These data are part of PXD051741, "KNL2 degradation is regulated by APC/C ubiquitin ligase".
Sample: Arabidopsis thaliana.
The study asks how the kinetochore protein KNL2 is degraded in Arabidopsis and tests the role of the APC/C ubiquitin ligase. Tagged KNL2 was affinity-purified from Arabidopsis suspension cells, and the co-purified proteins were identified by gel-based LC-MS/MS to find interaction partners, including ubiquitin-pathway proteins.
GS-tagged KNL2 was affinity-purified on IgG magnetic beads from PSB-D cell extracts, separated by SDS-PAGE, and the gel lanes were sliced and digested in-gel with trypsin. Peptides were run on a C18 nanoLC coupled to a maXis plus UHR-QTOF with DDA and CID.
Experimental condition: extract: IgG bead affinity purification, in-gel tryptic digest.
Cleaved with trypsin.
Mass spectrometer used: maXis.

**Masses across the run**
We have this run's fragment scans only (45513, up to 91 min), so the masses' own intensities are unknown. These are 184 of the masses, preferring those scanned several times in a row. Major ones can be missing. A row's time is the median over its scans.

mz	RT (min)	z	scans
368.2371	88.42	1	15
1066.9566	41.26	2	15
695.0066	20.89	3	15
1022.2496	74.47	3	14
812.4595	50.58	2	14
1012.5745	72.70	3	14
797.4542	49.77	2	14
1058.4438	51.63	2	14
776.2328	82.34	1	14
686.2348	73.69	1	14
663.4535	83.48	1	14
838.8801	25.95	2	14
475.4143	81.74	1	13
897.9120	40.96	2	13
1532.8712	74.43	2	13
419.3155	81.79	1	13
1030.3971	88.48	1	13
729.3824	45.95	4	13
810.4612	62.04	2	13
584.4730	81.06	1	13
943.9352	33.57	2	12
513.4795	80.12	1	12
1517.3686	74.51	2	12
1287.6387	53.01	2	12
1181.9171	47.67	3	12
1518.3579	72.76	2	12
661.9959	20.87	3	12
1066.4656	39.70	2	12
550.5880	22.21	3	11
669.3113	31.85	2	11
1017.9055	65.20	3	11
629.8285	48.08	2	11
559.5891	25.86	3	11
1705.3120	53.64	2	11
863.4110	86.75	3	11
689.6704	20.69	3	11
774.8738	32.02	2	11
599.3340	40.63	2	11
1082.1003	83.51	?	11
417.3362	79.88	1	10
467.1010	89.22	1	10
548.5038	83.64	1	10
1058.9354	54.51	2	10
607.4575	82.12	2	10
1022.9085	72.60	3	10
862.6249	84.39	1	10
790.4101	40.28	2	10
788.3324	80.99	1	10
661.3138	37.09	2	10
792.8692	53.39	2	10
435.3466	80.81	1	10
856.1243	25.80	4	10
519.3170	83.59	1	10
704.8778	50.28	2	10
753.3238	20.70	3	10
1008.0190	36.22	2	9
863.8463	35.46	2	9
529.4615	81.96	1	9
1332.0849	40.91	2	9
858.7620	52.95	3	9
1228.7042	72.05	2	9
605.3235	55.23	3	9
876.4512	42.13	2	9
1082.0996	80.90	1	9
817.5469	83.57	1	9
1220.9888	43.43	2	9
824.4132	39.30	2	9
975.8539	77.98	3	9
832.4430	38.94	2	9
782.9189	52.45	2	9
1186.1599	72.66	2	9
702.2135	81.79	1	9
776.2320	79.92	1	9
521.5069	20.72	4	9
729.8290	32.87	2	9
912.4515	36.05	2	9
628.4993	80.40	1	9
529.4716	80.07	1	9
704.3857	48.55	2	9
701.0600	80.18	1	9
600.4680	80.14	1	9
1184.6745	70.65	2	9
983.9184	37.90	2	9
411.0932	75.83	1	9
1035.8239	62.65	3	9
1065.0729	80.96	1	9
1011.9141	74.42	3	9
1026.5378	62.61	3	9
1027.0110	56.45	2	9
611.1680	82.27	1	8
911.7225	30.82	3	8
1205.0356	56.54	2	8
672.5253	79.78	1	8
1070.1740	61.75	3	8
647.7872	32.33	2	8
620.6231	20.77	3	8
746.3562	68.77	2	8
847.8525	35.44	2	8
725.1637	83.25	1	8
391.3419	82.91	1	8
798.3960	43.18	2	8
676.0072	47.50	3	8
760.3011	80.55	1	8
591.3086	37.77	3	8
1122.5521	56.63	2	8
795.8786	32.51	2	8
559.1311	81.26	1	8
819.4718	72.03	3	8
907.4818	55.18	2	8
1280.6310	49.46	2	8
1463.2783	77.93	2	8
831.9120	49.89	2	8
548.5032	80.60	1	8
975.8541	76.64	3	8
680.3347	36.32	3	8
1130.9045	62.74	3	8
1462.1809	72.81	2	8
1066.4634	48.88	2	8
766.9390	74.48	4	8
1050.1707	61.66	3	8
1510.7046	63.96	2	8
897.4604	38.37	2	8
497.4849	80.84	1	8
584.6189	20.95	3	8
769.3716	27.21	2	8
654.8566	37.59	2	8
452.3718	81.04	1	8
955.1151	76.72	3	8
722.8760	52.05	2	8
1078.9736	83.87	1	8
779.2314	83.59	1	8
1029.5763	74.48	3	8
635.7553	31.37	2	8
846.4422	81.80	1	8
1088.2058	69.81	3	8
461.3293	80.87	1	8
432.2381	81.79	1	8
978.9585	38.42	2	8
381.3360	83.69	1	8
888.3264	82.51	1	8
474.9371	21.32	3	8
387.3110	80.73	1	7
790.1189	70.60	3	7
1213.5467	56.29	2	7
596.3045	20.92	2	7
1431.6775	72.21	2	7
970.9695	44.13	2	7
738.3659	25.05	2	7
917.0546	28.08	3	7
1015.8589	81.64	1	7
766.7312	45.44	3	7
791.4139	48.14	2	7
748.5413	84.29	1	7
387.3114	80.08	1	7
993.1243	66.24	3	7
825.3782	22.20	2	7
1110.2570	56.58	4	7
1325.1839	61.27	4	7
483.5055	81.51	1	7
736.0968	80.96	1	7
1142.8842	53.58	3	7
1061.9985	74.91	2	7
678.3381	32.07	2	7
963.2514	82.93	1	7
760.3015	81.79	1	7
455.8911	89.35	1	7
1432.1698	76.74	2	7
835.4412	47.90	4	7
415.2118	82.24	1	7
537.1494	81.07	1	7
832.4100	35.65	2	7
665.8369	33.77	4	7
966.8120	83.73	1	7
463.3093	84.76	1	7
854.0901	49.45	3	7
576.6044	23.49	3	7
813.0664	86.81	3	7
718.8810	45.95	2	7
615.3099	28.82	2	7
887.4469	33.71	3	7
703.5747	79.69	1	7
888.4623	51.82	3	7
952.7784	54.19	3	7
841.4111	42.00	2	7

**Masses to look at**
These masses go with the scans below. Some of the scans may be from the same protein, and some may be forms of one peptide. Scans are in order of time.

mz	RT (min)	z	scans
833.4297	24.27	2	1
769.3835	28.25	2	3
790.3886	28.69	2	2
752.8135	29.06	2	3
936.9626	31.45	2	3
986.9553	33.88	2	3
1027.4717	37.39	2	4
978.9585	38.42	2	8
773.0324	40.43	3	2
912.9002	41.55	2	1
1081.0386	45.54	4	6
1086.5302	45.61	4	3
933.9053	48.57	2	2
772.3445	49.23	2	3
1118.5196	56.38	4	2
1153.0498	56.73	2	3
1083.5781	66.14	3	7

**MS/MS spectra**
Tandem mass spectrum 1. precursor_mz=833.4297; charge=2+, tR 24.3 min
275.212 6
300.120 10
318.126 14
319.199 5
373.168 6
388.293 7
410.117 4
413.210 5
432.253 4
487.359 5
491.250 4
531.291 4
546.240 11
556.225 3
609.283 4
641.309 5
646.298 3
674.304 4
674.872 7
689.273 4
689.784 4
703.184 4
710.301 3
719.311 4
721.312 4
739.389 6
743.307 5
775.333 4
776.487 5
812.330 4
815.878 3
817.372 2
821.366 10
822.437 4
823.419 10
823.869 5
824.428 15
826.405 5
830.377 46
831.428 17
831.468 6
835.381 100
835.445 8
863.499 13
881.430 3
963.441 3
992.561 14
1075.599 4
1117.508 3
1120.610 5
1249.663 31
Top hit: STEVEQESTTSVLKK
Reliability: confident, 99%
From: Protein HLB1 (HLB1, Q9FHY8)
Ions assigned: 275.212 [y2] | 300.120 [b3-H2O] | 318.126 [b3] | 388.293 [y3] | 487.359 [y4] | 546.240 [b5] | 674.304 [b6] | 674.872 [y12(2+)] | 739.389 [y13(2+)] | 776.487 [y7] | 824.428 [p-H2O(2+)] | 992.561 [y9] | 1120.610 [y10] | 1249.663 [y11]

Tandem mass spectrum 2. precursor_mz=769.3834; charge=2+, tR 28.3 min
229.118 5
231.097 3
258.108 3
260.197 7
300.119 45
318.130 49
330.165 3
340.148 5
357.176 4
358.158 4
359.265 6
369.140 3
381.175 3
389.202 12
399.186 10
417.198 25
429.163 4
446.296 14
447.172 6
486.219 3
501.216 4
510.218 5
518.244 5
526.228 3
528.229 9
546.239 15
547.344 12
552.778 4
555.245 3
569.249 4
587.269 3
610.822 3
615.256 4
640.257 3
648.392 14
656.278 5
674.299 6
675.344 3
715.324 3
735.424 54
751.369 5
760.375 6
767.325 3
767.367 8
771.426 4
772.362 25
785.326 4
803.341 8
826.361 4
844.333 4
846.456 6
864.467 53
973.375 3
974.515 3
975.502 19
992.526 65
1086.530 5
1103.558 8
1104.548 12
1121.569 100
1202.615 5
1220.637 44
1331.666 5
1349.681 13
Relative to scan 1, this peptide measures about 128.09 Da lighter. The peaks in common include scan 1's b3, b5 and b6. Moved by the same mass: scan 1's y3 to 260.197 (y2 here), y4 to 359.265 (y3 here), y7 to 648.392 (y6 here), y9 to 864.467 (y8 here), y10 to 992.526 (y9 here).
Top hit: STEVEQESTTSVLK
Reliability: confident, 99%
From: Protein HLB1 (HLB1, Q9FHY8)
Ions assigned: 229.118 [internal EV] | 231.097 [internal TE] | 258.108 [internal EQ] | 260.197 [y2] | 300.119 [b3-H2O] | 318.130 [b3] | 330.165 [internal TEV] | 340.148 [internal EVE-H2O] | 357.176 [internal VEQ] | 358.158 [internal EVE] | 359.265 [y3] | 389.202 [a4] | 399.186 [b4-H2O] | 417.198 [b4] | 446.296 [y4] | 486.219 [internal EVEQ] | 518.244 [a5] | 528.229 [b5-H2O] | 546.239 [b5] | 547.344 [y5] | 552.778 [y10-NH3(2+)] | 610.822 [y11(2+)] | 648.392 [y6] | 674.299 [b6] | 675.344 [y12(2+)] | 735.424 [y7] | 760.375 [p-H2O(2+)] | 785.326 [b7-H2O] | 803.341 [b7] | 846.456 [y8-H2O] | 864.467 [y8] | 974.515 [y9-H2O] | 975.502 [y9-NH3] | 992.526 [y9] | 1103.558 [y10-H2O] | 1104.548 [y10-NH3] | 1121.569 [y10] | 1202.615 [y11-H2O] | 1220.637 [y11] | 1331.666 [y12-H2O] | 1349.681 [y12]

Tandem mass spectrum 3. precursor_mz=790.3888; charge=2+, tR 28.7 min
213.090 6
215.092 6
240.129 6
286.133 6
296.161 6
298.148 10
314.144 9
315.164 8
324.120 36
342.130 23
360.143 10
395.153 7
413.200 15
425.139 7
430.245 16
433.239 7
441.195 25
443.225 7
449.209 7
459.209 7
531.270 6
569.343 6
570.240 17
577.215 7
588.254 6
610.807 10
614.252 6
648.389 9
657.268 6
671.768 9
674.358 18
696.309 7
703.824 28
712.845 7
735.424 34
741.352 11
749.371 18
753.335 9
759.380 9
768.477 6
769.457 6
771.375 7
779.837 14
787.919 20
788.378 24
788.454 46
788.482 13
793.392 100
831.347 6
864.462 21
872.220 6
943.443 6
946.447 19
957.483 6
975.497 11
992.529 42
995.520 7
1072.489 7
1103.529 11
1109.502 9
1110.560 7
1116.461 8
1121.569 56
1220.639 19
Top hit: (ac)-STEVEQESTTSVLK
Reliability: unlikely, 30%
From: Protein HLB1 (HLB1, Q9FHY8), if the peptide is right
Ions assigned: 213.090 [b2-H2O] | 342.130 [b3-H2O] | 360.143 [b3] | 441.195 [b4-H2O] | 459.209 [b4] | 570.240 [b5-H2O] | 588.254 [b5] | 648.389 [y6] | 735.424 [y7] | 864.462 [y8] | 975.497 [y9-NH3] | 992.529 [y9] | 1116.461 [b10-H2O] | 1121.569 [y10] | 1220.639 [y11]

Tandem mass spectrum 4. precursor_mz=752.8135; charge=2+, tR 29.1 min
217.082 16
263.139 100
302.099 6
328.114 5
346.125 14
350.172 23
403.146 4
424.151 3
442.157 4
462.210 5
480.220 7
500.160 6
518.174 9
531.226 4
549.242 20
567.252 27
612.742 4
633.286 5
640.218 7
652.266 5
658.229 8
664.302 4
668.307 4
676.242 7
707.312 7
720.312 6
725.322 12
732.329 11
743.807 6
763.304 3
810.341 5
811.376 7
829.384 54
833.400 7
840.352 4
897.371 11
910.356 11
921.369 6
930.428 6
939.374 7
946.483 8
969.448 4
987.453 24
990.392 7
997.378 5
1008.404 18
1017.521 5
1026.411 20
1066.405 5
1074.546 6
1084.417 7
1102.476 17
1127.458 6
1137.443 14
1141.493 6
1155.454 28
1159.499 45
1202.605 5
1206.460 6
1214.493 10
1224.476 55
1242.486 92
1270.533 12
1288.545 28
Top hit: SEEGDGTPHSSASPF
Reliability: confident, 99%
From: Protein HLB1 (HLB1, Q9FHY8)
Ions assigned: 217.082 [b2] | 263.139 [y2] | 302.099 [internal EGD] | 328.114 [b3-H2O] | 346.125 [b3] | 350.172 [y3] | 403.146 [b4] | 480.220 [internal PHSSA] | 500.160 [b5-H2O] | 518.174 [b5] | 567.252 [internal PHSSAS] | 612.742 [b13-H2O(2+)] | 658.229 [b7-H2O] | 676.242 [b7] | 732.329 [y7] | 743.807 [p-H2O(2+)] | 811.376 [y8-H2O] | 829.384 [y8] | 910.356 [b9] | 930.428 [y9] | 969.448 [y10-H2O] | 987.453 [y10] | 997.378 [b10] | 1066.405 [b11-H2O] | 1084.417 [b11] | 1102.476 [y11] | 1127.458 [a12] | 1137.443 [b12-H2O] | 1141.493 [y12-H2O] | 1155.454 [b12] | 1159.499 [y12] | 1214.493 [a13] | 1224.476 [b13-H2O] | 1242.486 [b13] | 1270.533 [y13-H2O] | 1288.545 [y13]

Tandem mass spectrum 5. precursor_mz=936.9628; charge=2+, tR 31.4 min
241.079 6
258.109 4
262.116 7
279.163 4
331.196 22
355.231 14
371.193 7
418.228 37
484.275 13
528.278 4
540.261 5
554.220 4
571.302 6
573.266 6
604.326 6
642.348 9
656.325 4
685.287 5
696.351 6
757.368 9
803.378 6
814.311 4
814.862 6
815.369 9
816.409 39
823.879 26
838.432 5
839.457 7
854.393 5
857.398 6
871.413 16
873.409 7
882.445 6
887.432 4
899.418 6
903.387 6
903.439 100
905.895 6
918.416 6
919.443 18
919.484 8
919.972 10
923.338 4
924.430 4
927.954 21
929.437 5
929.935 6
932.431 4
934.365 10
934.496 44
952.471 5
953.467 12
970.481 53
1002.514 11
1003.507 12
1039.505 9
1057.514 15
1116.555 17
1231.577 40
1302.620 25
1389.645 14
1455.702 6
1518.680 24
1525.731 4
Top hit: ILQESADNVSPDSVSPSK
Reliability: confident, 99%
From: Protein HLB1 (HLB1, Q9FHY8)
Ions assigned: 258.109 [internal QE] | 331.196 [y3] | 355.231 [b3] | 371.193 [internal LQE] | 418.228 [y4] | 484.275 [b4] | 571.302 [b5] | 604.326 [y6] | 642.348 [b6] | 757.368 [b7] | 814.862 [y16-H2O(2+)] | 815.369 [y16-NH3(2+)] | 816.409 [y8] | 823.879 [y16(2+)] | 854.393 [b8-NH3] | 871.413 [b8] | 903.439 [y9] | 927.954 [p-H2O(2+)] | 952.471 [b9-H2O] | 953.467 [b9-NH3] | 970.481 [b9] | 1002.514 [y10] | 1039.505 [b10-H2O] | 1057.514 [b10] | 1116.555 [y11] | 1231.577 [y12] | 1302.620 [y13] | 1389.645 [y14] | 1455.702 [b14] | 1518.680 [y15]

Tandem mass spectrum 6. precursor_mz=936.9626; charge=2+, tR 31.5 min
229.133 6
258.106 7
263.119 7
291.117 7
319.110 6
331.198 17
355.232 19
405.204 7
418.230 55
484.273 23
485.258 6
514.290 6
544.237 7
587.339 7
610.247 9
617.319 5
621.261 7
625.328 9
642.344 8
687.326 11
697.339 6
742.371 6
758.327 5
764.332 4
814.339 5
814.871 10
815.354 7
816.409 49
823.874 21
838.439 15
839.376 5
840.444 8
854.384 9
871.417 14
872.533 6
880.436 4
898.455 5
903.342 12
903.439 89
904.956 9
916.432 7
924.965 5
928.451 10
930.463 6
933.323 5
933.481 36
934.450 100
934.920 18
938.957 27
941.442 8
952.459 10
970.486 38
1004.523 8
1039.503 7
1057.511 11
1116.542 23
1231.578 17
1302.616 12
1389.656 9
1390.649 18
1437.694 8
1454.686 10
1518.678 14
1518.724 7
The same precursor as scan 5 and at about the same time. The peaks in common include that scan's y8, y9, y11, y12, y13, y14, y15 and y16(2+).
Top hit: ILQESADNVSPDSVSPSK
Reliability: confident, 99%
From: Protein HLB1 (HLB1, Q9FHY8)
Ions assigned: 258.106 [internal QE] | 331.198 [y3] | 355.232 [b3] | 418.230 [y4] | 484.273 [b4] | 625.328 [b6-NH3] | 642.344 [b6] | 814.871 [y16-H2O(2+)] | 815.354 [y16-NH3(2+)] | 816.409 [y8] | 823.874 [y16(2+)] | 854.384 [b8-NH3] | 871.417 [b8] | 880.436 [y17(2+)] | 903.439 [y9] | 928.451 [p-NH3(2+)] | 952.459 [b9-H2O] | 970.486 [b9] | 1039.503 [b10-H2O] | 1057.511 [b10] | 1116.542 [y11] | 1231.578 [y12] | 1302.616 [y13] | 1389.656 [y14] | 1437.694 [b14-H2O] | 1518.678 [y15]

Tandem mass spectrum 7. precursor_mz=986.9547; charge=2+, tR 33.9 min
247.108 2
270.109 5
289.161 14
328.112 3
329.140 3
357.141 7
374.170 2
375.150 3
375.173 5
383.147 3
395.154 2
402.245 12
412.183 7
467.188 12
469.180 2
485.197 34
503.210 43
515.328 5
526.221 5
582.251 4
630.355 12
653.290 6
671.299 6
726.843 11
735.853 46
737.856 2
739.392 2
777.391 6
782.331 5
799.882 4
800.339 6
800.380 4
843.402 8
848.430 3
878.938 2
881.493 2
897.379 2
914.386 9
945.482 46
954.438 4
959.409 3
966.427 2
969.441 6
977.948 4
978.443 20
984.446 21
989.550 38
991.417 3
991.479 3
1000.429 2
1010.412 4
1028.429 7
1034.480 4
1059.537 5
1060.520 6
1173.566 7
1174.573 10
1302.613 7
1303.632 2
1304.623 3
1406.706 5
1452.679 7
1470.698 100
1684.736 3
Top hit: ESASQPAENNPAM(ox)DLINR
Reliability: confident, 99%
From: Protein HLB1 (HLB1, Q9FHY8)
Ions assigned: 270.109 [b3-H2O] | 289.161 [y2] | 357.141 [b4-H2O] | 375.150 [b4] | 402.245 [y3] | 412.183 [internal PAEN] | 485.197 [b5-H2O] | 503.210 [b5] | 515.328 [y4] | 526.221 [internal PAENN] | 582.251 [b6-H2O] | 630.355 [y5] | 653.290 [b7-H2O] | 671.299 [b7] | 726.843 [y13-H2O(2+)] | 735.853 [y13(2+)] | 777.391 [y6] | 782.331 [b8-H2O] | 799.882 [y14(2+)] | 800.339 [b8] | 800.380 [y14(2+) M+1] | 843.402 [y15(2+)] | 848.430 [y7] | 914.386 [b9] | 945.482 [y8] | 977.948 [p-H2O(2+)] | 978.443 [p-NH3(2+)] | 1000.429 [a10] | 1010.412 [b10-H2O] | 1028.429 [b10] | 1173.566 [y10] | 1174.573 [y10 M+1] | 1302.613 [y11] | 1406.706 [y13-CH4SO] | 1452.679 [y13-H2O] | 1470.698 [y13] | 1684.736 [b16]

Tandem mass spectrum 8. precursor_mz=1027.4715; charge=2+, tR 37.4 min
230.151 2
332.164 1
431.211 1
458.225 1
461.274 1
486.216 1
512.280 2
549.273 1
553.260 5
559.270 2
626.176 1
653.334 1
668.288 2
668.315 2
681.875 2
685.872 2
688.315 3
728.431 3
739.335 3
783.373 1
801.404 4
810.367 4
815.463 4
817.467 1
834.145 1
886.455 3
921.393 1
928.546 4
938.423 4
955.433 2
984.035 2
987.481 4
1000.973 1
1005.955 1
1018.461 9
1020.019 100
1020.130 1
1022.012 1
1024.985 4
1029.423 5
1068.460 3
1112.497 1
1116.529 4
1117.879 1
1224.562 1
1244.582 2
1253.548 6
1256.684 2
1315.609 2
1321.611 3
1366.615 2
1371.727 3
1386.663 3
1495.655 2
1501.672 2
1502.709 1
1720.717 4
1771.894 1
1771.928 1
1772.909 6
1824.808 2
Top hit: TKEAEELWEQAADNYEK
Reliability: confident, 99%
From: Protein HLB1 (HLB1, Q9FHY8)
Ions assigned: 230.151 [b2] | 458.225 [internal KEAE] | 553.260 [y4] | 559.270 [b5] | 668.288 [y5] | 688.315 [b6] | 739.335 [y6] | 783.373 [b7-H2O] | 801.404 [b7] | 810.367 [y7] | 921.393 [y8-NH3] | 938.423 [y8] | 987.481 [b8] | 1018.461 [p-H2O(2+)] | 1116.529 [b9] | 1244.582 [b10] | 1253.548 [y10] | 1315.609 [b11] | 1366.615 [y11] | 1386.663 [b12] | 1495.655 [y12] | 1501.672 [b13] | 1824.808 [y15]

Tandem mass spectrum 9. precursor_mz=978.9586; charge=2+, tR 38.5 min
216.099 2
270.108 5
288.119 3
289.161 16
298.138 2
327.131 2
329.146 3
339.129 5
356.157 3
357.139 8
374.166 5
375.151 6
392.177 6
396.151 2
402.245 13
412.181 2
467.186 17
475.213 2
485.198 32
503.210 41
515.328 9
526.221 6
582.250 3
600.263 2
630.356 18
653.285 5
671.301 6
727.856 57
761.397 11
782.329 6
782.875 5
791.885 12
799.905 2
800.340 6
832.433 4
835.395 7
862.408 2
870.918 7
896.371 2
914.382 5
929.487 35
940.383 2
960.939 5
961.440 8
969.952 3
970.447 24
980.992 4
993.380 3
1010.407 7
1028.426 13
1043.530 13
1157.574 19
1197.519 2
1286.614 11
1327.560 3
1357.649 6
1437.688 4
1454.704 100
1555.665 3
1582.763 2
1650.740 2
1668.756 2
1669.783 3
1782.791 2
Compared with scan 7, this peptide measures about 15.99 Da lighter. Shared peaks include scan 7's b7, b8, b9, b10, y2, y3, y4 and y5. Shifted by that mass: that scan's b16 to 1668.756, y6 to 761.397, y7 to 832.433, y8 to 929.487, y10 to 1157.574.
Top hit: ESASQPAENNPAMDLINR
Reliability: confident, 99%
From: Protein HLB1 (HLB1, Q9FHY8)
Ions assigned: 216.099 [internal SQ] | 270.108 [b3-H2O] | 288.119 [b3] | 289.161 [y2] | 298.138 [internal PAE] | 357.139 [b4-H2O] | 374.166 [internal SASQ] | 375.151 [b4] | 402.245 [y3] | 412.181 [internal PAEN] | 475.213 [a5] | 485.198 [b5-H2O] | 503.210 [b5] | 515.328 [y4] | 526.221 [internal PAENN] | 582.250 [b6-H2O] | 600.263 [b6] | 630.356 [y5] | 653.285 [b7-H2O] | 671.301 [b7] | 727.856 [y13(2+)] | 761.397 [y6] | 782.329 [b8-H2O] | 782.875 [y14-H2O(2+)] | 791.885 [y14(2+)] | 800.340 [b8] | 832.433 [y7] | 835.395 [y15(2+)] | 862.408 [y16-NH3(2+)] | 870.918 [y16(2+)] | 896.371 [b9-H2O] | 914.382 [b9] | 929.487 [y8] | 969.952 [p-H2O(2+)] | 970.447 [p-NH3(2+)] | 1010.407 [b10-H2O] | 1028.426 [b10] | 1043.530 [y9] | 1157.574 [y10] | 1286.614 [y11] | 1327.560 [b13] | 1357.649 [y12] | 1437.688 [y13-NH3] | 1454.704 [y13] | 1555.665 [b15] | 1582.763 [y14] | 1650.740 [b16-H2O] | 1668.756 [b16] | 1669.783 [y15] | 1782.791 [b17]

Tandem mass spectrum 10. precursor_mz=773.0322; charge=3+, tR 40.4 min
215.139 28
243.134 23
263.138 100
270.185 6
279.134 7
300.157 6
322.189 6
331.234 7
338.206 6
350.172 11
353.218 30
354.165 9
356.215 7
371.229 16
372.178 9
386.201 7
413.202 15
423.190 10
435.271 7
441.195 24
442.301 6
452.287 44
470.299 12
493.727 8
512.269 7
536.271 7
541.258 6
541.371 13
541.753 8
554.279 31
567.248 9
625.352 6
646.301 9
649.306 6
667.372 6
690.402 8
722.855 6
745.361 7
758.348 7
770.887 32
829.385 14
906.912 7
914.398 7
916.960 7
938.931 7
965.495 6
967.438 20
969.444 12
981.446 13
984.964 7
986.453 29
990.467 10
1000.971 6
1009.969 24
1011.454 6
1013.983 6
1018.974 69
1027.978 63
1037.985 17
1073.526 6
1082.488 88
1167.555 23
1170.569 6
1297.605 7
Compared with scan 4, the neutral mass is about 812.46 Da heavier. Shared peaks include scan 4's y2, y3 and y8.
Top hit: ELLSELKSEEGDGTPHSSASPF
Reliability: possible, 60%
From: Protein HLB1 (HLB1, Q9FHY8), if the peptide is right
Ions assigned: 215.139 [a2] | 243.134 [b2] | 263.138 [y2] | 338.206 [b3-H2O] | 350.172 [y3] | 353.218 [internal ELK-H2O] | 356.215 [b3] | 371.229 [internal ELK] | 554.279 [b5-H2O] | 667.372 [b6-H2O] | 829.385 [y8] | 969.444 [y10-H2O] | 981.446 [y19(2+)] | 1018.974 [b20-H2O(2+)] | 1027.978 [b20(2+)] | 1037.985 [y20(2+)]

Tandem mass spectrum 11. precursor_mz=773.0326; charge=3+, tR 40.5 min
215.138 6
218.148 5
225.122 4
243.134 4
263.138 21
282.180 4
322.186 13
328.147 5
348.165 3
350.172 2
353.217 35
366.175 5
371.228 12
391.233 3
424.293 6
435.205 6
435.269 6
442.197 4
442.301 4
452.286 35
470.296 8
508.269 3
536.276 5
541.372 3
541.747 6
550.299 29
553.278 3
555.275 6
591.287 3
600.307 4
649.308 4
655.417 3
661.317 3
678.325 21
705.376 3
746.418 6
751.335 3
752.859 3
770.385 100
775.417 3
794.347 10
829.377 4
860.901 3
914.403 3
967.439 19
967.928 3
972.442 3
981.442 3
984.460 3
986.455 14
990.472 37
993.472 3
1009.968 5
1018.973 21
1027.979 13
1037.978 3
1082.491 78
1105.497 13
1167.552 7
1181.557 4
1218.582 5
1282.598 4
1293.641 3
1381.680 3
Against scan 4, this peptide measures about 812.46 Da heavier. Recurring here: that scan's y2, y3 and y8.
Top hit: ELLSELKSEEGDGTPHSSASPF
Reliability: possible, 60%
From: Protein HLB1 (HLB1, Q9FHY8), if the peptide is right
Ions assigned: 215.138 [a2] | 225.122 [b2-H2O] | 243.134 [b2] | 263.138 [y2] | 350.172 [y3] | 829.377 [y8] | 972.442 [y19-H2O(2+)] | 981.442 [y19(2+)] | 984.460 [b19(2+)] | 1018.973 [b20-H2O(2+)] | 1027.979 [b20(2+)] | 1037.978 [y20(2+)]

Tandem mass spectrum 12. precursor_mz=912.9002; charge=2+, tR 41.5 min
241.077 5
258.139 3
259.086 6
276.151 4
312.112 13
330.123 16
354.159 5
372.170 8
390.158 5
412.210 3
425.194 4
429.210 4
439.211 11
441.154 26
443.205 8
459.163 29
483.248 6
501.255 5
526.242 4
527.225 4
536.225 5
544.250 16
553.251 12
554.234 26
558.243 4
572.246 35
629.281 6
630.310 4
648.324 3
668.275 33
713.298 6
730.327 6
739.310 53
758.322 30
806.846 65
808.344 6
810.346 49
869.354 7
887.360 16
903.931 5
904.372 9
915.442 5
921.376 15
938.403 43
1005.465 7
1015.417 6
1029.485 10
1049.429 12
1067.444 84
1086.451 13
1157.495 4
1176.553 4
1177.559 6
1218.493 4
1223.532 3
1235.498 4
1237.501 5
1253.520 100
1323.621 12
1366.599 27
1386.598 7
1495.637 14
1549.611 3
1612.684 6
Relative to scan 8, this peptide measures about 229.14 Da lighter. Recurring here: scan 8's y4, y5, y8, y10, y11 and y12. Shifted by that mass: that scan's b5 to 330.123 (b3 here), b6 to 459.163 (b4 here), b8 to 758.322 (b6 here), b10 to 1015.417 (b8 here), b11 to 1086.451 (b9 here).
Top hit: EAEELWEQAADNYEK
Reliability: probable, 95%
From: Protein HLB1 (HLB1, Q9FHY8)
Ions assigned: 241.077 [internal EE-H2O] | 258.139 [y2-H2O] | 259.086 [internal EE] | 276.151 [y2] | 312.112 [b3-H2O] | 330.123 [b3] | 354.159 [internal EEL-H2O] | 372.170 [internal EEL] | 439.211 [y3] | 441.154 [b4-H2O] | 443.205 [internal AEEL] | 459.163 [b4] | 536.225 [y4-NH3] | 544.250 [a5] | 553.251 [y4] | 554.234 [b5-H2O] | 558.243 [internal EELW] | 572.246 [b5] | 668.275 [y5] | 730.327 [a6] | 739.310 [y6] | 758.322 [b6] | 810.346 [y7] | 869.354 [b7-H2O] | 887.360 [b7] | 904.372 [p-NH3(2+)] | 921.376 [y8-NH3] | 938.403 [y8] | 1015.417 [b8] | 1049.429 [y9-H2O] | 1067.444 [y9] | 1086.451 [b9] | 1157.495 [b10] | 1253.520 [y10] | 1366.599 [y11] | 1495.637 [y12] | 1549.611 [b13]
Another precursor seems to contribute: LVPEYSMSLDEEGISR (2+, m/z 912.94): 1005.465 [y9] | 1223.532 [y11] | 1386.598 [y12] | 1612.684 [y14]

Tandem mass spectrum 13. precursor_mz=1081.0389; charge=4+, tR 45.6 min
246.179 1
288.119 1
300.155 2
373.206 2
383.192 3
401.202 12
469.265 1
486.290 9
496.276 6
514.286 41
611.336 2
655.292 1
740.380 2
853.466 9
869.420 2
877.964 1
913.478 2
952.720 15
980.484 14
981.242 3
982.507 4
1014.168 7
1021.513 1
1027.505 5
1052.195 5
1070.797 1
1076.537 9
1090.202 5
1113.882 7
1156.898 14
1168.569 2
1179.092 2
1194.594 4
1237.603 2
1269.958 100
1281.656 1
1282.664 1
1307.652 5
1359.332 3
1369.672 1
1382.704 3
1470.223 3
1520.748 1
Top hit: LTGEIPEIEADLTPEEVQSEVTDAKPEEVQSEVKPEEVK
Reliability: probable, 90%
From: Protein HLB1 (HLB1, Q9FHY8)
Ions assigned: 246.179 [y2] | 288.119 [internal TGE] | 300.155 [internal GEI] | 373.206 [a4] | 383.192 [b4-H2O] | 401.202 [b4] | 486.290 [a5] | 496.276 [b5-H2O] | 514.286 [b5] | 611.336 [b6] | 655.292 [internal PEIEAD] | 740.380 [b7] | 853.466 [b8] | 877.964 [y15(2+)] | 913.478 [y16(2+)] | 980.484 [y26(3+)] | 982.507 [b9] | 1014.168 [y27(3+)] | 1021.513 [y18(2+)] | 1027.505 [y37(4+)] | 1076.537 [p-H2O(4+)] | 1090.202 [y29(3+)] | 1113.882 [y30(3+)] | 1156.898 [y31(3+)] | 1168.569 [b11] | 1179.092 [y21(2+)] | 1194.594 [y32(3+)] | 1237.603 [y33(3+)] | 1269.958 [y34(3+)] | 1281.656 [b12] | 1282.664 [b12 M+1] | 1307.652 [y35(3+)] | 1359.332 [b37(3+)] | 1369.672 [y37(3+)] | 1382.704 [b13] | 1470.223 [y26(2+)] | 1520.748 [y27(2+)]

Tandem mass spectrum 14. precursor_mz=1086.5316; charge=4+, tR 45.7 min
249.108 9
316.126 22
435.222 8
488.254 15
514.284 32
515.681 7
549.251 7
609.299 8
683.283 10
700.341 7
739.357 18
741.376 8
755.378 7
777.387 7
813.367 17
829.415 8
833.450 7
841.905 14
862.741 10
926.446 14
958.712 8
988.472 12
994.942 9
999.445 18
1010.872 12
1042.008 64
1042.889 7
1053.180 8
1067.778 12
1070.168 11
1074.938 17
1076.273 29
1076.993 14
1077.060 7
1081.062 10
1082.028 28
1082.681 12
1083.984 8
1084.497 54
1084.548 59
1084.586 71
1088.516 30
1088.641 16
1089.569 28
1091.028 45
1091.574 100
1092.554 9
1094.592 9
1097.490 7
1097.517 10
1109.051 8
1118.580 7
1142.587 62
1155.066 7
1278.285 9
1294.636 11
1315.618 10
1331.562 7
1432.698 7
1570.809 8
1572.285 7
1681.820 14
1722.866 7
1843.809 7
Top hit: unknown

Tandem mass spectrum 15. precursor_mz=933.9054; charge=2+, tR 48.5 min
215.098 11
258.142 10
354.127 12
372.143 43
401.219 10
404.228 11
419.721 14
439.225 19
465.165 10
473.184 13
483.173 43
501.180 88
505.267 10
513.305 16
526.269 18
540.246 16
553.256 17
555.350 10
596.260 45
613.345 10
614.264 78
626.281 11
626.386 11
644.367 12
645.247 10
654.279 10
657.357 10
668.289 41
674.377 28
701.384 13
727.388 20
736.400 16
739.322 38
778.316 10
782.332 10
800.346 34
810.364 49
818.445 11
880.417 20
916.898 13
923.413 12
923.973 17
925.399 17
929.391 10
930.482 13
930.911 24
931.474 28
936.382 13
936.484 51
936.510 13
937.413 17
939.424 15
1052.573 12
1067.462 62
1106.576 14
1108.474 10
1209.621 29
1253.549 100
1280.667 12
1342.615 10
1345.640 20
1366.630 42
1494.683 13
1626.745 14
Compared with scan 12, the neutral mass is about 42.01 Da heavier. Shared peaks include scan 12's y4, y5, y6, y7 and y9. Moved by the same mass: scan 12's b3 to 372.143, b4 to 501.180, b5 to 614.264, b6 to 800.346, b7 to 929.391.
Top hit: (ac)-EAEELWEQAADNYEK
Reliability: likely, 80%
From: Protein HLB1 (HLB1, Q9FHY8), if the peptide is right
Ions assigned: 258.142 [y2-H2O] | 354.127 [b3-H2O] | 372.143 [b3] | 439.225 [y3] | 483.173 [b4-H2O] | 501.180 [b4] | 553.256 [y4] | 596.260 [b5-H2O] | 614.264 [b5] | 668.289 [y5] | 739.322 [y6] | 782.332 [b6-H2O] | 800.346 [b6] | 810.364 [y7] | 925.399 [p-NH3(2+)] | 929.391 [b7] | 1067.462 [y9] | 1253.549 [y10] | 1366.630 [y11]

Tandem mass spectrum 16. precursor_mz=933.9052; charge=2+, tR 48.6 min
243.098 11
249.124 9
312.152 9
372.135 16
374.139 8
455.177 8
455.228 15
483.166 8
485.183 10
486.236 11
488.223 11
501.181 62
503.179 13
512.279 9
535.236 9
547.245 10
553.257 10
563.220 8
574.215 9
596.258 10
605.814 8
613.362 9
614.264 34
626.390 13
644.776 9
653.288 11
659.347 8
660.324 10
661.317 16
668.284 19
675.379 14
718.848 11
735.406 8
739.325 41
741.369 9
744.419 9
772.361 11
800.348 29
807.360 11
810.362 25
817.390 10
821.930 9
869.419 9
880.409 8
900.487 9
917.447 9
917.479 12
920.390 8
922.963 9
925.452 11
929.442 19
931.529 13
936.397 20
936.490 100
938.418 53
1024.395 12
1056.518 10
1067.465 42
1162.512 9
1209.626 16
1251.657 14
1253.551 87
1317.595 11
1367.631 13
Compared with scan 12, the neutral mass is about 42.01 Da heavier. The peaks in common include that scan's y4, y5, y6, y7, y8 and y9. Shifted by that mass: scan 12's b3 to 372.135, b4 to 501.181, b5 to 614.264, b6 to 800.348.
Top hit: (ac)-EAEELWEQAADNYEK
Reliability: probable, 90%
From: Protein HLB1 (HLB1, Q9FHY8)
Ions assigned: 243.098 [b2] | 372.135 [b3] | 483.166 [b4-H2O] | 501.181 [b4] | 553.257 [y4] | 596.258 [b5-H2O] | 614.264 [b5] | 668.284 [y5] | 739.325 [y6] | 800.348 [b6] | 810.362 [y7] | 938.418 [y8] | 1067.465 [y9] | 1253.551 [y10]

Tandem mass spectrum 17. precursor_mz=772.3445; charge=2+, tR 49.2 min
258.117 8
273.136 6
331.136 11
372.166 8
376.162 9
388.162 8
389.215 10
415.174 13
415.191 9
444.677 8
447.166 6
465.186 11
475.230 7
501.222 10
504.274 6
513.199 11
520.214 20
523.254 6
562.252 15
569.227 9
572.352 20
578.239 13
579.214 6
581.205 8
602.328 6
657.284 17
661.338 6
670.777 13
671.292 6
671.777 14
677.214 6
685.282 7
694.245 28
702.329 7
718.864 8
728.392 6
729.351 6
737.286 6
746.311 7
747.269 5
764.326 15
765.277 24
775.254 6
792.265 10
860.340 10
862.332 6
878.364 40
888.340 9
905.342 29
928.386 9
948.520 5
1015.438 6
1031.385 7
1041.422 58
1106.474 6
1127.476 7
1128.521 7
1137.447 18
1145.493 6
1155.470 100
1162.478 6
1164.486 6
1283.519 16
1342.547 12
Top hit: NPDDHDALYNWAL
Reliability: confident, 99%
From: Protein HLB1 (HLB1, Q9FHY8)
Ions assigned: 372.166 [internal NWA] | 389.215 [y3] | 569.227 [b10-H2O(2+)] | 578.239 [b10(2+)] | 579.214 [b5] | 677.214 [b6-NH3] | 694.245 [b6] | 737.286 [a7] | 747.269 [b7-H2O] | 765.277 [b7] | 860.340 [b8-H2O] | 878.364 [b8] | 1041.422 [b9] | 1127.476 [a10] | 1137.447 [b10-H2O] | 1155.470 [b10]

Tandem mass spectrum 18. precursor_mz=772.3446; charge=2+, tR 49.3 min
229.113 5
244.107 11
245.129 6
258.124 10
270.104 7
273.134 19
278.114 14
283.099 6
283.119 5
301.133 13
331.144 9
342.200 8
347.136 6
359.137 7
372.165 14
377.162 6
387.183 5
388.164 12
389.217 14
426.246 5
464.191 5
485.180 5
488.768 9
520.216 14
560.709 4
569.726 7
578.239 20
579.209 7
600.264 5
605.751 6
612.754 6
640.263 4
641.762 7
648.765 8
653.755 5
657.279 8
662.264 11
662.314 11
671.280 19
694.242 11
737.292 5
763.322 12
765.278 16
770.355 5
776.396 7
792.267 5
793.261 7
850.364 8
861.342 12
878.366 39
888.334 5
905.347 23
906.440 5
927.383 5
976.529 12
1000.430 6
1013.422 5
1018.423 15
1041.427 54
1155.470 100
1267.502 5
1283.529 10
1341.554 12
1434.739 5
Same precursor as scan 17 and at about the same time. Shared peaks include scan 17's b5, b6, b7, b8, b9, b10, b10(2+) and y3.
Top hit: NPDDHDALYNWAL
Reliability: confident, 99%
From: Protein HLB1 (HLB1, Q9FHY8)
Ions assigned: 258.124 [internal WA] | 278.114 [internal YN] | 372.165 [internal NWA] | 389.217 [y3] | 464.191 [internal YNW] | 569.726 [b10-NH3(2+)] | 578.239 [b10(2+)] | 579.209 [b5] | 662.264 [b11-H2O(2+)] | 671.280 [b11(2+)] | 694.242 [b6] | 765.278 [b7] | 850.364 [a8] | 861.342 [b8-NH3] | 878.366 [b8] | 1041.427 [b9] | 1155.470 [b10] | 1341.554 [b11]

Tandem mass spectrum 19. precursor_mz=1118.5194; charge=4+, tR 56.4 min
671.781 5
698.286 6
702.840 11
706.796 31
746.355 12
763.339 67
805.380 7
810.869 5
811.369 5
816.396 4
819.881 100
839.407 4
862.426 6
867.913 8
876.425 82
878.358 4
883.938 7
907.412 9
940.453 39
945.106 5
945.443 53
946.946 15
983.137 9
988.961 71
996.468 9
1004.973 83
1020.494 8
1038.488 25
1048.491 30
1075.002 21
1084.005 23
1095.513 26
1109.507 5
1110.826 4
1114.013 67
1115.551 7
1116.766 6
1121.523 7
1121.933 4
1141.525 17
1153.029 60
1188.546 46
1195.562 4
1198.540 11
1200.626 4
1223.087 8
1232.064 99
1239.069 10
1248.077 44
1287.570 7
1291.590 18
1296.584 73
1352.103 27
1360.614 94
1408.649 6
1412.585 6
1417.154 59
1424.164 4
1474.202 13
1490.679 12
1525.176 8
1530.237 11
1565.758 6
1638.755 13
Top hit: NPDDHDALYNWALILQESADNVSPDSVSPSKDDLLEEAC(cam)K
Reliability: likely, 70%
Not ruled out: PNDDHDALYNWALILQESADNVSPDSVSPSKDDLLEEAC(cam)K - unlikely, 20%
From: Protein HLB1 (HLB1, Q9FHY8), if the peptide is right
Ions assigned, assuming the first: 698.286 [b12-NH3(2+)] | 702.840 [y12(2+)] | 706.796 [b12(2+)] | 746.355 [y13(2+)] | 763.339 [b13(2+)] | 810.869 [b14-H2O(2+)] | 811.369 [b14-NH3(2+)] | 819.881 [b14(2+)] | 839.407 [y15(2+)] | 862.426 [y7] | 867.913 [b15-NH3(2+)] | 876.425 [b15(2+)] | 878.358 [b8] | 907.412 [y25(3+)] | 940.453 [b16(2+)] | 945.106 [y26(3+)] | 945.443 [y17(2+)] | 988.961 [y18(2+)] | 996.468 [b17-NH3(2+)] | 1004.973 [b17(2+)] | 1020.494 [y28(3+)] | 1038.488 [y19(2+)] | 1048.491 [b18(2+)] | 1075.002 [b19-H2O(2+)] | 1084.005 [b19(2+)] | 1095.513 [y20(2+)] | 1114.013 [p-H2O(4+)] | 1141.525 [b20(2+)] | 1153.029 [y21(2+)] | 1188.546 [y22(2+)] | 1198.540 [b21(2+)] | 1232.064 [y23(2+)] | 1239.069 [b22-H2O(2+)] | 1248.077 [b22(2+)] | 1287.570 [y24-H2O(2+)] | 1291.590 [b23(2+)] | 1296.584 [y24(2+)] | 1352.103 [y25-NH3(2+)] | 1360.614 [y25(2+)] | 1408.649 [y26-NH3(2+)] | 1412.585 [b12] | 1417.154 [y26(2+)] | 1490.679 [b27(2+)] | 1530.237 [y28(2+)] | 1565.758 [y29(2+)] | 1638.755 [b14]

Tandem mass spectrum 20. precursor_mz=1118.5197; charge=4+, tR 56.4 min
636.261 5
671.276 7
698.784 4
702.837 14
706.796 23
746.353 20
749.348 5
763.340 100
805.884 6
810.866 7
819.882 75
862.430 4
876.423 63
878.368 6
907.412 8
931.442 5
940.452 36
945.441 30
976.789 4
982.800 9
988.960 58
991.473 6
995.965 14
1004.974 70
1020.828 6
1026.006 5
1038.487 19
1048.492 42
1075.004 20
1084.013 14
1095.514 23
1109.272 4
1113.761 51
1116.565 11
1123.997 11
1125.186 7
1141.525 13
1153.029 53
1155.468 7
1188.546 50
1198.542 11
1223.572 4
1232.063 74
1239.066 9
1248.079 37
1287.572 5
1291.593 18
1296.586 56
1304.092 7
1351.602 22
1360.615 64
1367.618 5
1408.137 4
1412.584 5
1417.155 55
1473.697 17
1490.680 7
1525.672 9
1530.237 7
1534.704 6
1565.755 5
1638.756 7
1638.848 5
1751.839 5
Relative to scan 18, the neutral mass is about 2927.38 Da heavier. Recurring here: scan 18's b8, b10 and b11(2+).
Top hit: NPDDHDALYNWALILQESADNVSPDSVSPSKDDLLEEAC(cam)K
Reliability: probable, 85%
Not ruled out: PNDDHDALYNWALILQESADNVSPDSVSPSKDDLLEEAC(cam)K - unlikely, 10%
From: Protein HLB1 (HLB1, Q9FHY8)
Ions assigned, assuming the first: 636.261 [y5] | 671.276 [b11(2+)] | 702.837 [y12(2+)] | 706.796 [b12(2+)] | 746.353 [y13(2+)] | 749.348 [y6] | 763.340 [b13(2+)] | 819.882 [b14(2+)] | 862.430 [y7] | 876.423 [b15(2+)] | 878.368 [b8] | 907.412 [y25(3+)] | 931.442 [b16-H2O(2+)] | 940.452 [b16(2+)] | 945.441 [y17(2+)] | 982.800 [y27(3+)] | 988.960 [y18(2+)] | 995.965 [b17-H2O(2+)] | 1004.974 [b17(2+)] | 1038.487 [y19(2+)] | 1048.492 [b18(2+)] | 1075.004 [b19-H2O(2+)] | 1084.013 [b19(2+)] | 1095.514 [y20(2+)] | 1141.525 [b20(2+)] | 1153.029 [y21(2+)] | 1155.468 [b10] | 1188.546 [y22(2+)] | 1198.542 [b21(2+)] | 1232.063 [y23(2+)] | 1239.066 [b22-H2O(2+)] | 1248.079 [b22(2+)] | 1287.572 [y24-H2O(2+)] | 1291.593 [b23(2+)] | 1296.586 [y24(2+)] | 1351.602 [y25-H2O(2+)] | 1360.615 [y25(2+)] | 1412.584 [b12] | 1417.155 [y26(2+)] | 1473.697 [y27(2+)] | 1490.680 [b27(2+)] | 1525.672 [b13] | 1530.237 [y28(2+)] | 1565.755 [y29(2+)] | 1638.756 [b14] | 1751.839 [b15]

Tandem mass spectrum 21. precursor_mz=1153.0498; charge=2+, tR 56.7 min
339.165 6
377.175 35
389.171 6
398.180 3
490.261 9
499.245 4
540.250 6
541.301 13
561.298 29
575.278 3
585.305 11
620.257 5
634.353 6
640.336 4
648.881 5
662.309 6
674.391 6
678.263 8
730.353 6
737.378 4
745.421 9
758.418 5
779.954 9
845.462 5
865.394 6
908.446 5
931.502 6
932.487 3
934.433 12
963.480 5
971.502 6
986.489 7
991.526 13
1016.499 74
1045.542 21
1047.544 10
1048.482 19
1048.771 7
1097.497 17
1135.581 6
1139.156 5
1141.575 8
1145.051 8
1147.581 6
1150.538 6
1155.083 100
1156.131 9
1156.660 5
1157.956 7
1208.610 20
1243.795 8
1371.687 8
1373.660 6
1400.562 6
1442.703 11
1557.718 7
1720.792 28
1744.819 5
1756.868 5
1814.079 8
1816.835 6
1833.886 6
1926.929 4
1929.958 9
Top hit: LC(cam)PTLYDAYYNWAIAISDR
Reliability: confident, 99%
From: Protein HLB1 (HLB1, Q9FHY8)
Ions assigned: 377.175 [y3] | 490.261 [y4] | 561.298 [y5] | 585.305 [b5] | 674.391 [y6] | 730.353 [b6-H2O] | 745.421 [y7] | 908.446 [y15-H2O(2+)] | 931.502 [y8] | 934.433 [b8] | 1016.499 [y17(2+)] | 1045.542 [y9] | 1097.497 [b9] | 1208.610 [y10] | 1371.687 [y11] | 1442.703 [y12] | 1557.718 [y13] | 1720.792 [y14] | 1744.819 [b14] | 1816.835 [y15-NH3] | 1833.886 [y15]

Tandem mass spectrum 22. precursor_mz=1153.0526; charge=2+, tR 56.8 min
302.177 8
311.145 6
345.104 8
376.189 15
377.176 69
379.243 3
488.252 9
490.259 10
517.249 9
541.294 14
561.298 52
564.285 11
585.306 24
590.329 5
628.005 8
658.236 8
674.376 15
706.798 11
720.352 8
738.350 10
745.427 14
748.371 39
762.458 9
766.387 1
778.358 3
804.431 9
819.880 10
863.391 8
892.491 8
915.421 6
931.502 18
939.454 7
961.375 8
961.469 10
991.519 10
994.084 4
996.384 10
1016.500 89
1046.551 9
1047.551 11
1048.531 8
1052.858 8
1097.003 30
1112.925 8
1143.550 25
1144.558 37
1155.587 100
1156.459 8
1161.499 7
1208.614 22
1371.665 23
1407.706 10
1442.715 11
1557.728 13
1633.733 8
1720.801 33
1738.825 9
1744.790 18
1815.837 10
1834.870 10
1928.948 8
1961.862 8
The same precursor as scan 21 and at about the same time. The peaks in common include that scan's y7, y8, y10, y11, y12, y13, y14 and y17(2+).
Top hit: LC(cam)PTLYDAYYNWAIAISDR
Reliability: confident, 99%
From: Protein HLB1 (HLB1, Q9FHY8)
Ions assigned: 377.176 [y3] | 490.259 [y4] | 561.298 [y5] | 585.306 [b5] | 674.376 [y6] | 745.427 [y7] | 748.371 [b6] | 863.391 [b7] | 931.502 [y8] | 1016.500 [y17(2+)] | 1144.558 [p-NH3(2+)] | 1208.614 [y10] | 1371.665 [y11] | 1442.715 [y12] | 1557.728 [y13] | 1720.801 [y14] | 1744.790 [b14] | 1815.837 [b15] | 1928.948 [b16]

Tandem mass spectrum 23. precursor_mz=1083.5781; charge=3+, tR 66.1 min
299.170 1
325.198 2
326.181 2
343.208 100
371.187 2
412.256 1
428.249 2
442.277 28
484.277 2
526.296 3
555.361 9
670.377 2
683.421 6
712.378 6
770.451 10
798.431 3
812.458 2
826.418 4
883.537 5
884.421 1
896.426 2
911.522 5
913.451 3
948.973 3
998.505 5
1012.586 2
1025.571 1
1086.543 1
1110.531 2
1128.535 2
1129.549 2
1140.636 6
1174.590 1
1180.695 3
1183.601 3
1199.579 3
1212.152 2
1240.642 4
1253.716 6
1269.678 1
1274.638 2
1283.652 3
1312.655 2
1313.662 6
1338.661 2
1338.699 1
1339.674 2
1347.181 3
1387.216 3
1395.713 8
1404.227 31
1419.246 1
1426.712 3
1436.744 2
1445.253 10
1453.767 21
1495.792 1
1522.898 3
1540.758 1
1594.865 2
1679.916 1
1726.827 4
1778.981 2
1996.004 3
Top hit: AVQLNWNSSQALNNWGLVLQELSQIVPAR
Reliability: confident, 99%
From: Protein HLB1 (HLB1, Q9FHY8)
Ions assigned: 299.170 [b3] | 325.198 [y3-H2O] | 326.181 [y3-NH3] | 343.208 [y3] | 412.256 [b4] | 428.249 [internal SQIV] | 442.277 [y4] | 484.277 [internal LQEL] | 526.296 [b5] | 555.361 [y5] | 683.421 [y6] | 712.378 [b6] | 770.451 [y7] | 826.418 [b7] | 883.537 [y8] | 896.426 [b8-NH3] | 913.451 [b8] | 1012.586 [y9] | 1025.571 [y18(2+)] | 1110.531 [b10-H2O] | 1128.535 [b10] | 1140.636 [y10] | 1199.579 [b11] | 1212.152 [y22(2+)] | 1253.716 [y11] | 1312.655 [b12] | 1419.246 [y25(2+)] | 1426.712 [b13] | 1522.898 [y14] | 1540.758 [b14] | 1726.827 [b15] | 1996.004 [b18]

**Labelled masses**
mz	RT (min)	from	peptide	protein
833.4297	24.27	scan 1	STEVEQESTTSVLKK	HLB1
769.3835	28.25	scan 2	STEVEQESTTSVLK	HLB1
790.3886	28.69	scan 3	(ac)-STEVEQESTTSVLK (only a guess)	HLB1, if the peptide is right
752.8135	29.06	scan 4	SEEGDGTPHSSASPF	HLB1
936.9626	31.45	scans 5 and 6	ILQESADNVSPDSVSPSK	HLB1
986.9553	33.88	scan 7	ESASQPAENNPAM(ox)DLINR	HLB1
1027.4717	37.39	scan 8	TKEAEELWEQAADNYEK	HLB1
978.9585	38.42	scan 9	ESASQPAENNPAMDLINR	HLB1
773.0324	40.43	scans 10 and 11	ELLSELKSEEGDGTPHSSASPF (uncertain)	HLB1, if the peptide is right
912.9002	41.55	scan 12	EAEELWEQAADNYEK	HLB1
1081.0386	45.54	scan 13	LTGEIPEIEADLTPEEVQSEVTDAKPEEVQSEVKPEEVK	HLB1
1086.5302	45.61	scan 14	no label	-
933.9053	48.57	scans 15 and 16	(ac)-EAEELWEQAADNYEK	HLB1
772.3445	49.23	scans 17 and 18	NPDDHDALYNWAL	HLB1
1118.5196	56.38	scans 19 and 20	NPDDHDALYNWALILQESADNVSPDSVSPSKDDLLEEAC(cam)K	HLB1
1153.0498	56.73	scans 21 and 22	LC(cam)PTLYDAYYNWAIAISDR	HLB1
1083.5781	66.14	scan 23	AVQLNWNSSQALNNWGLVLQELSQIVPAR	HLB1

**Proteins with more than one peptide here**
- Scans 1, 2, 4, 5, 6, 7, 8, 9, 12, 13, 16, 17, 18, 20, 21, 22 and 23: 12 peptides of Protein HLB1 (HLB1, Q9FHY8). These scans cover residues 37-75, 123-137, 156-170, 173-190, 219-258, 266-284 and 291-336 of its 565 residues. Scans 3, 10, 11, 15 and 19 may belong here too.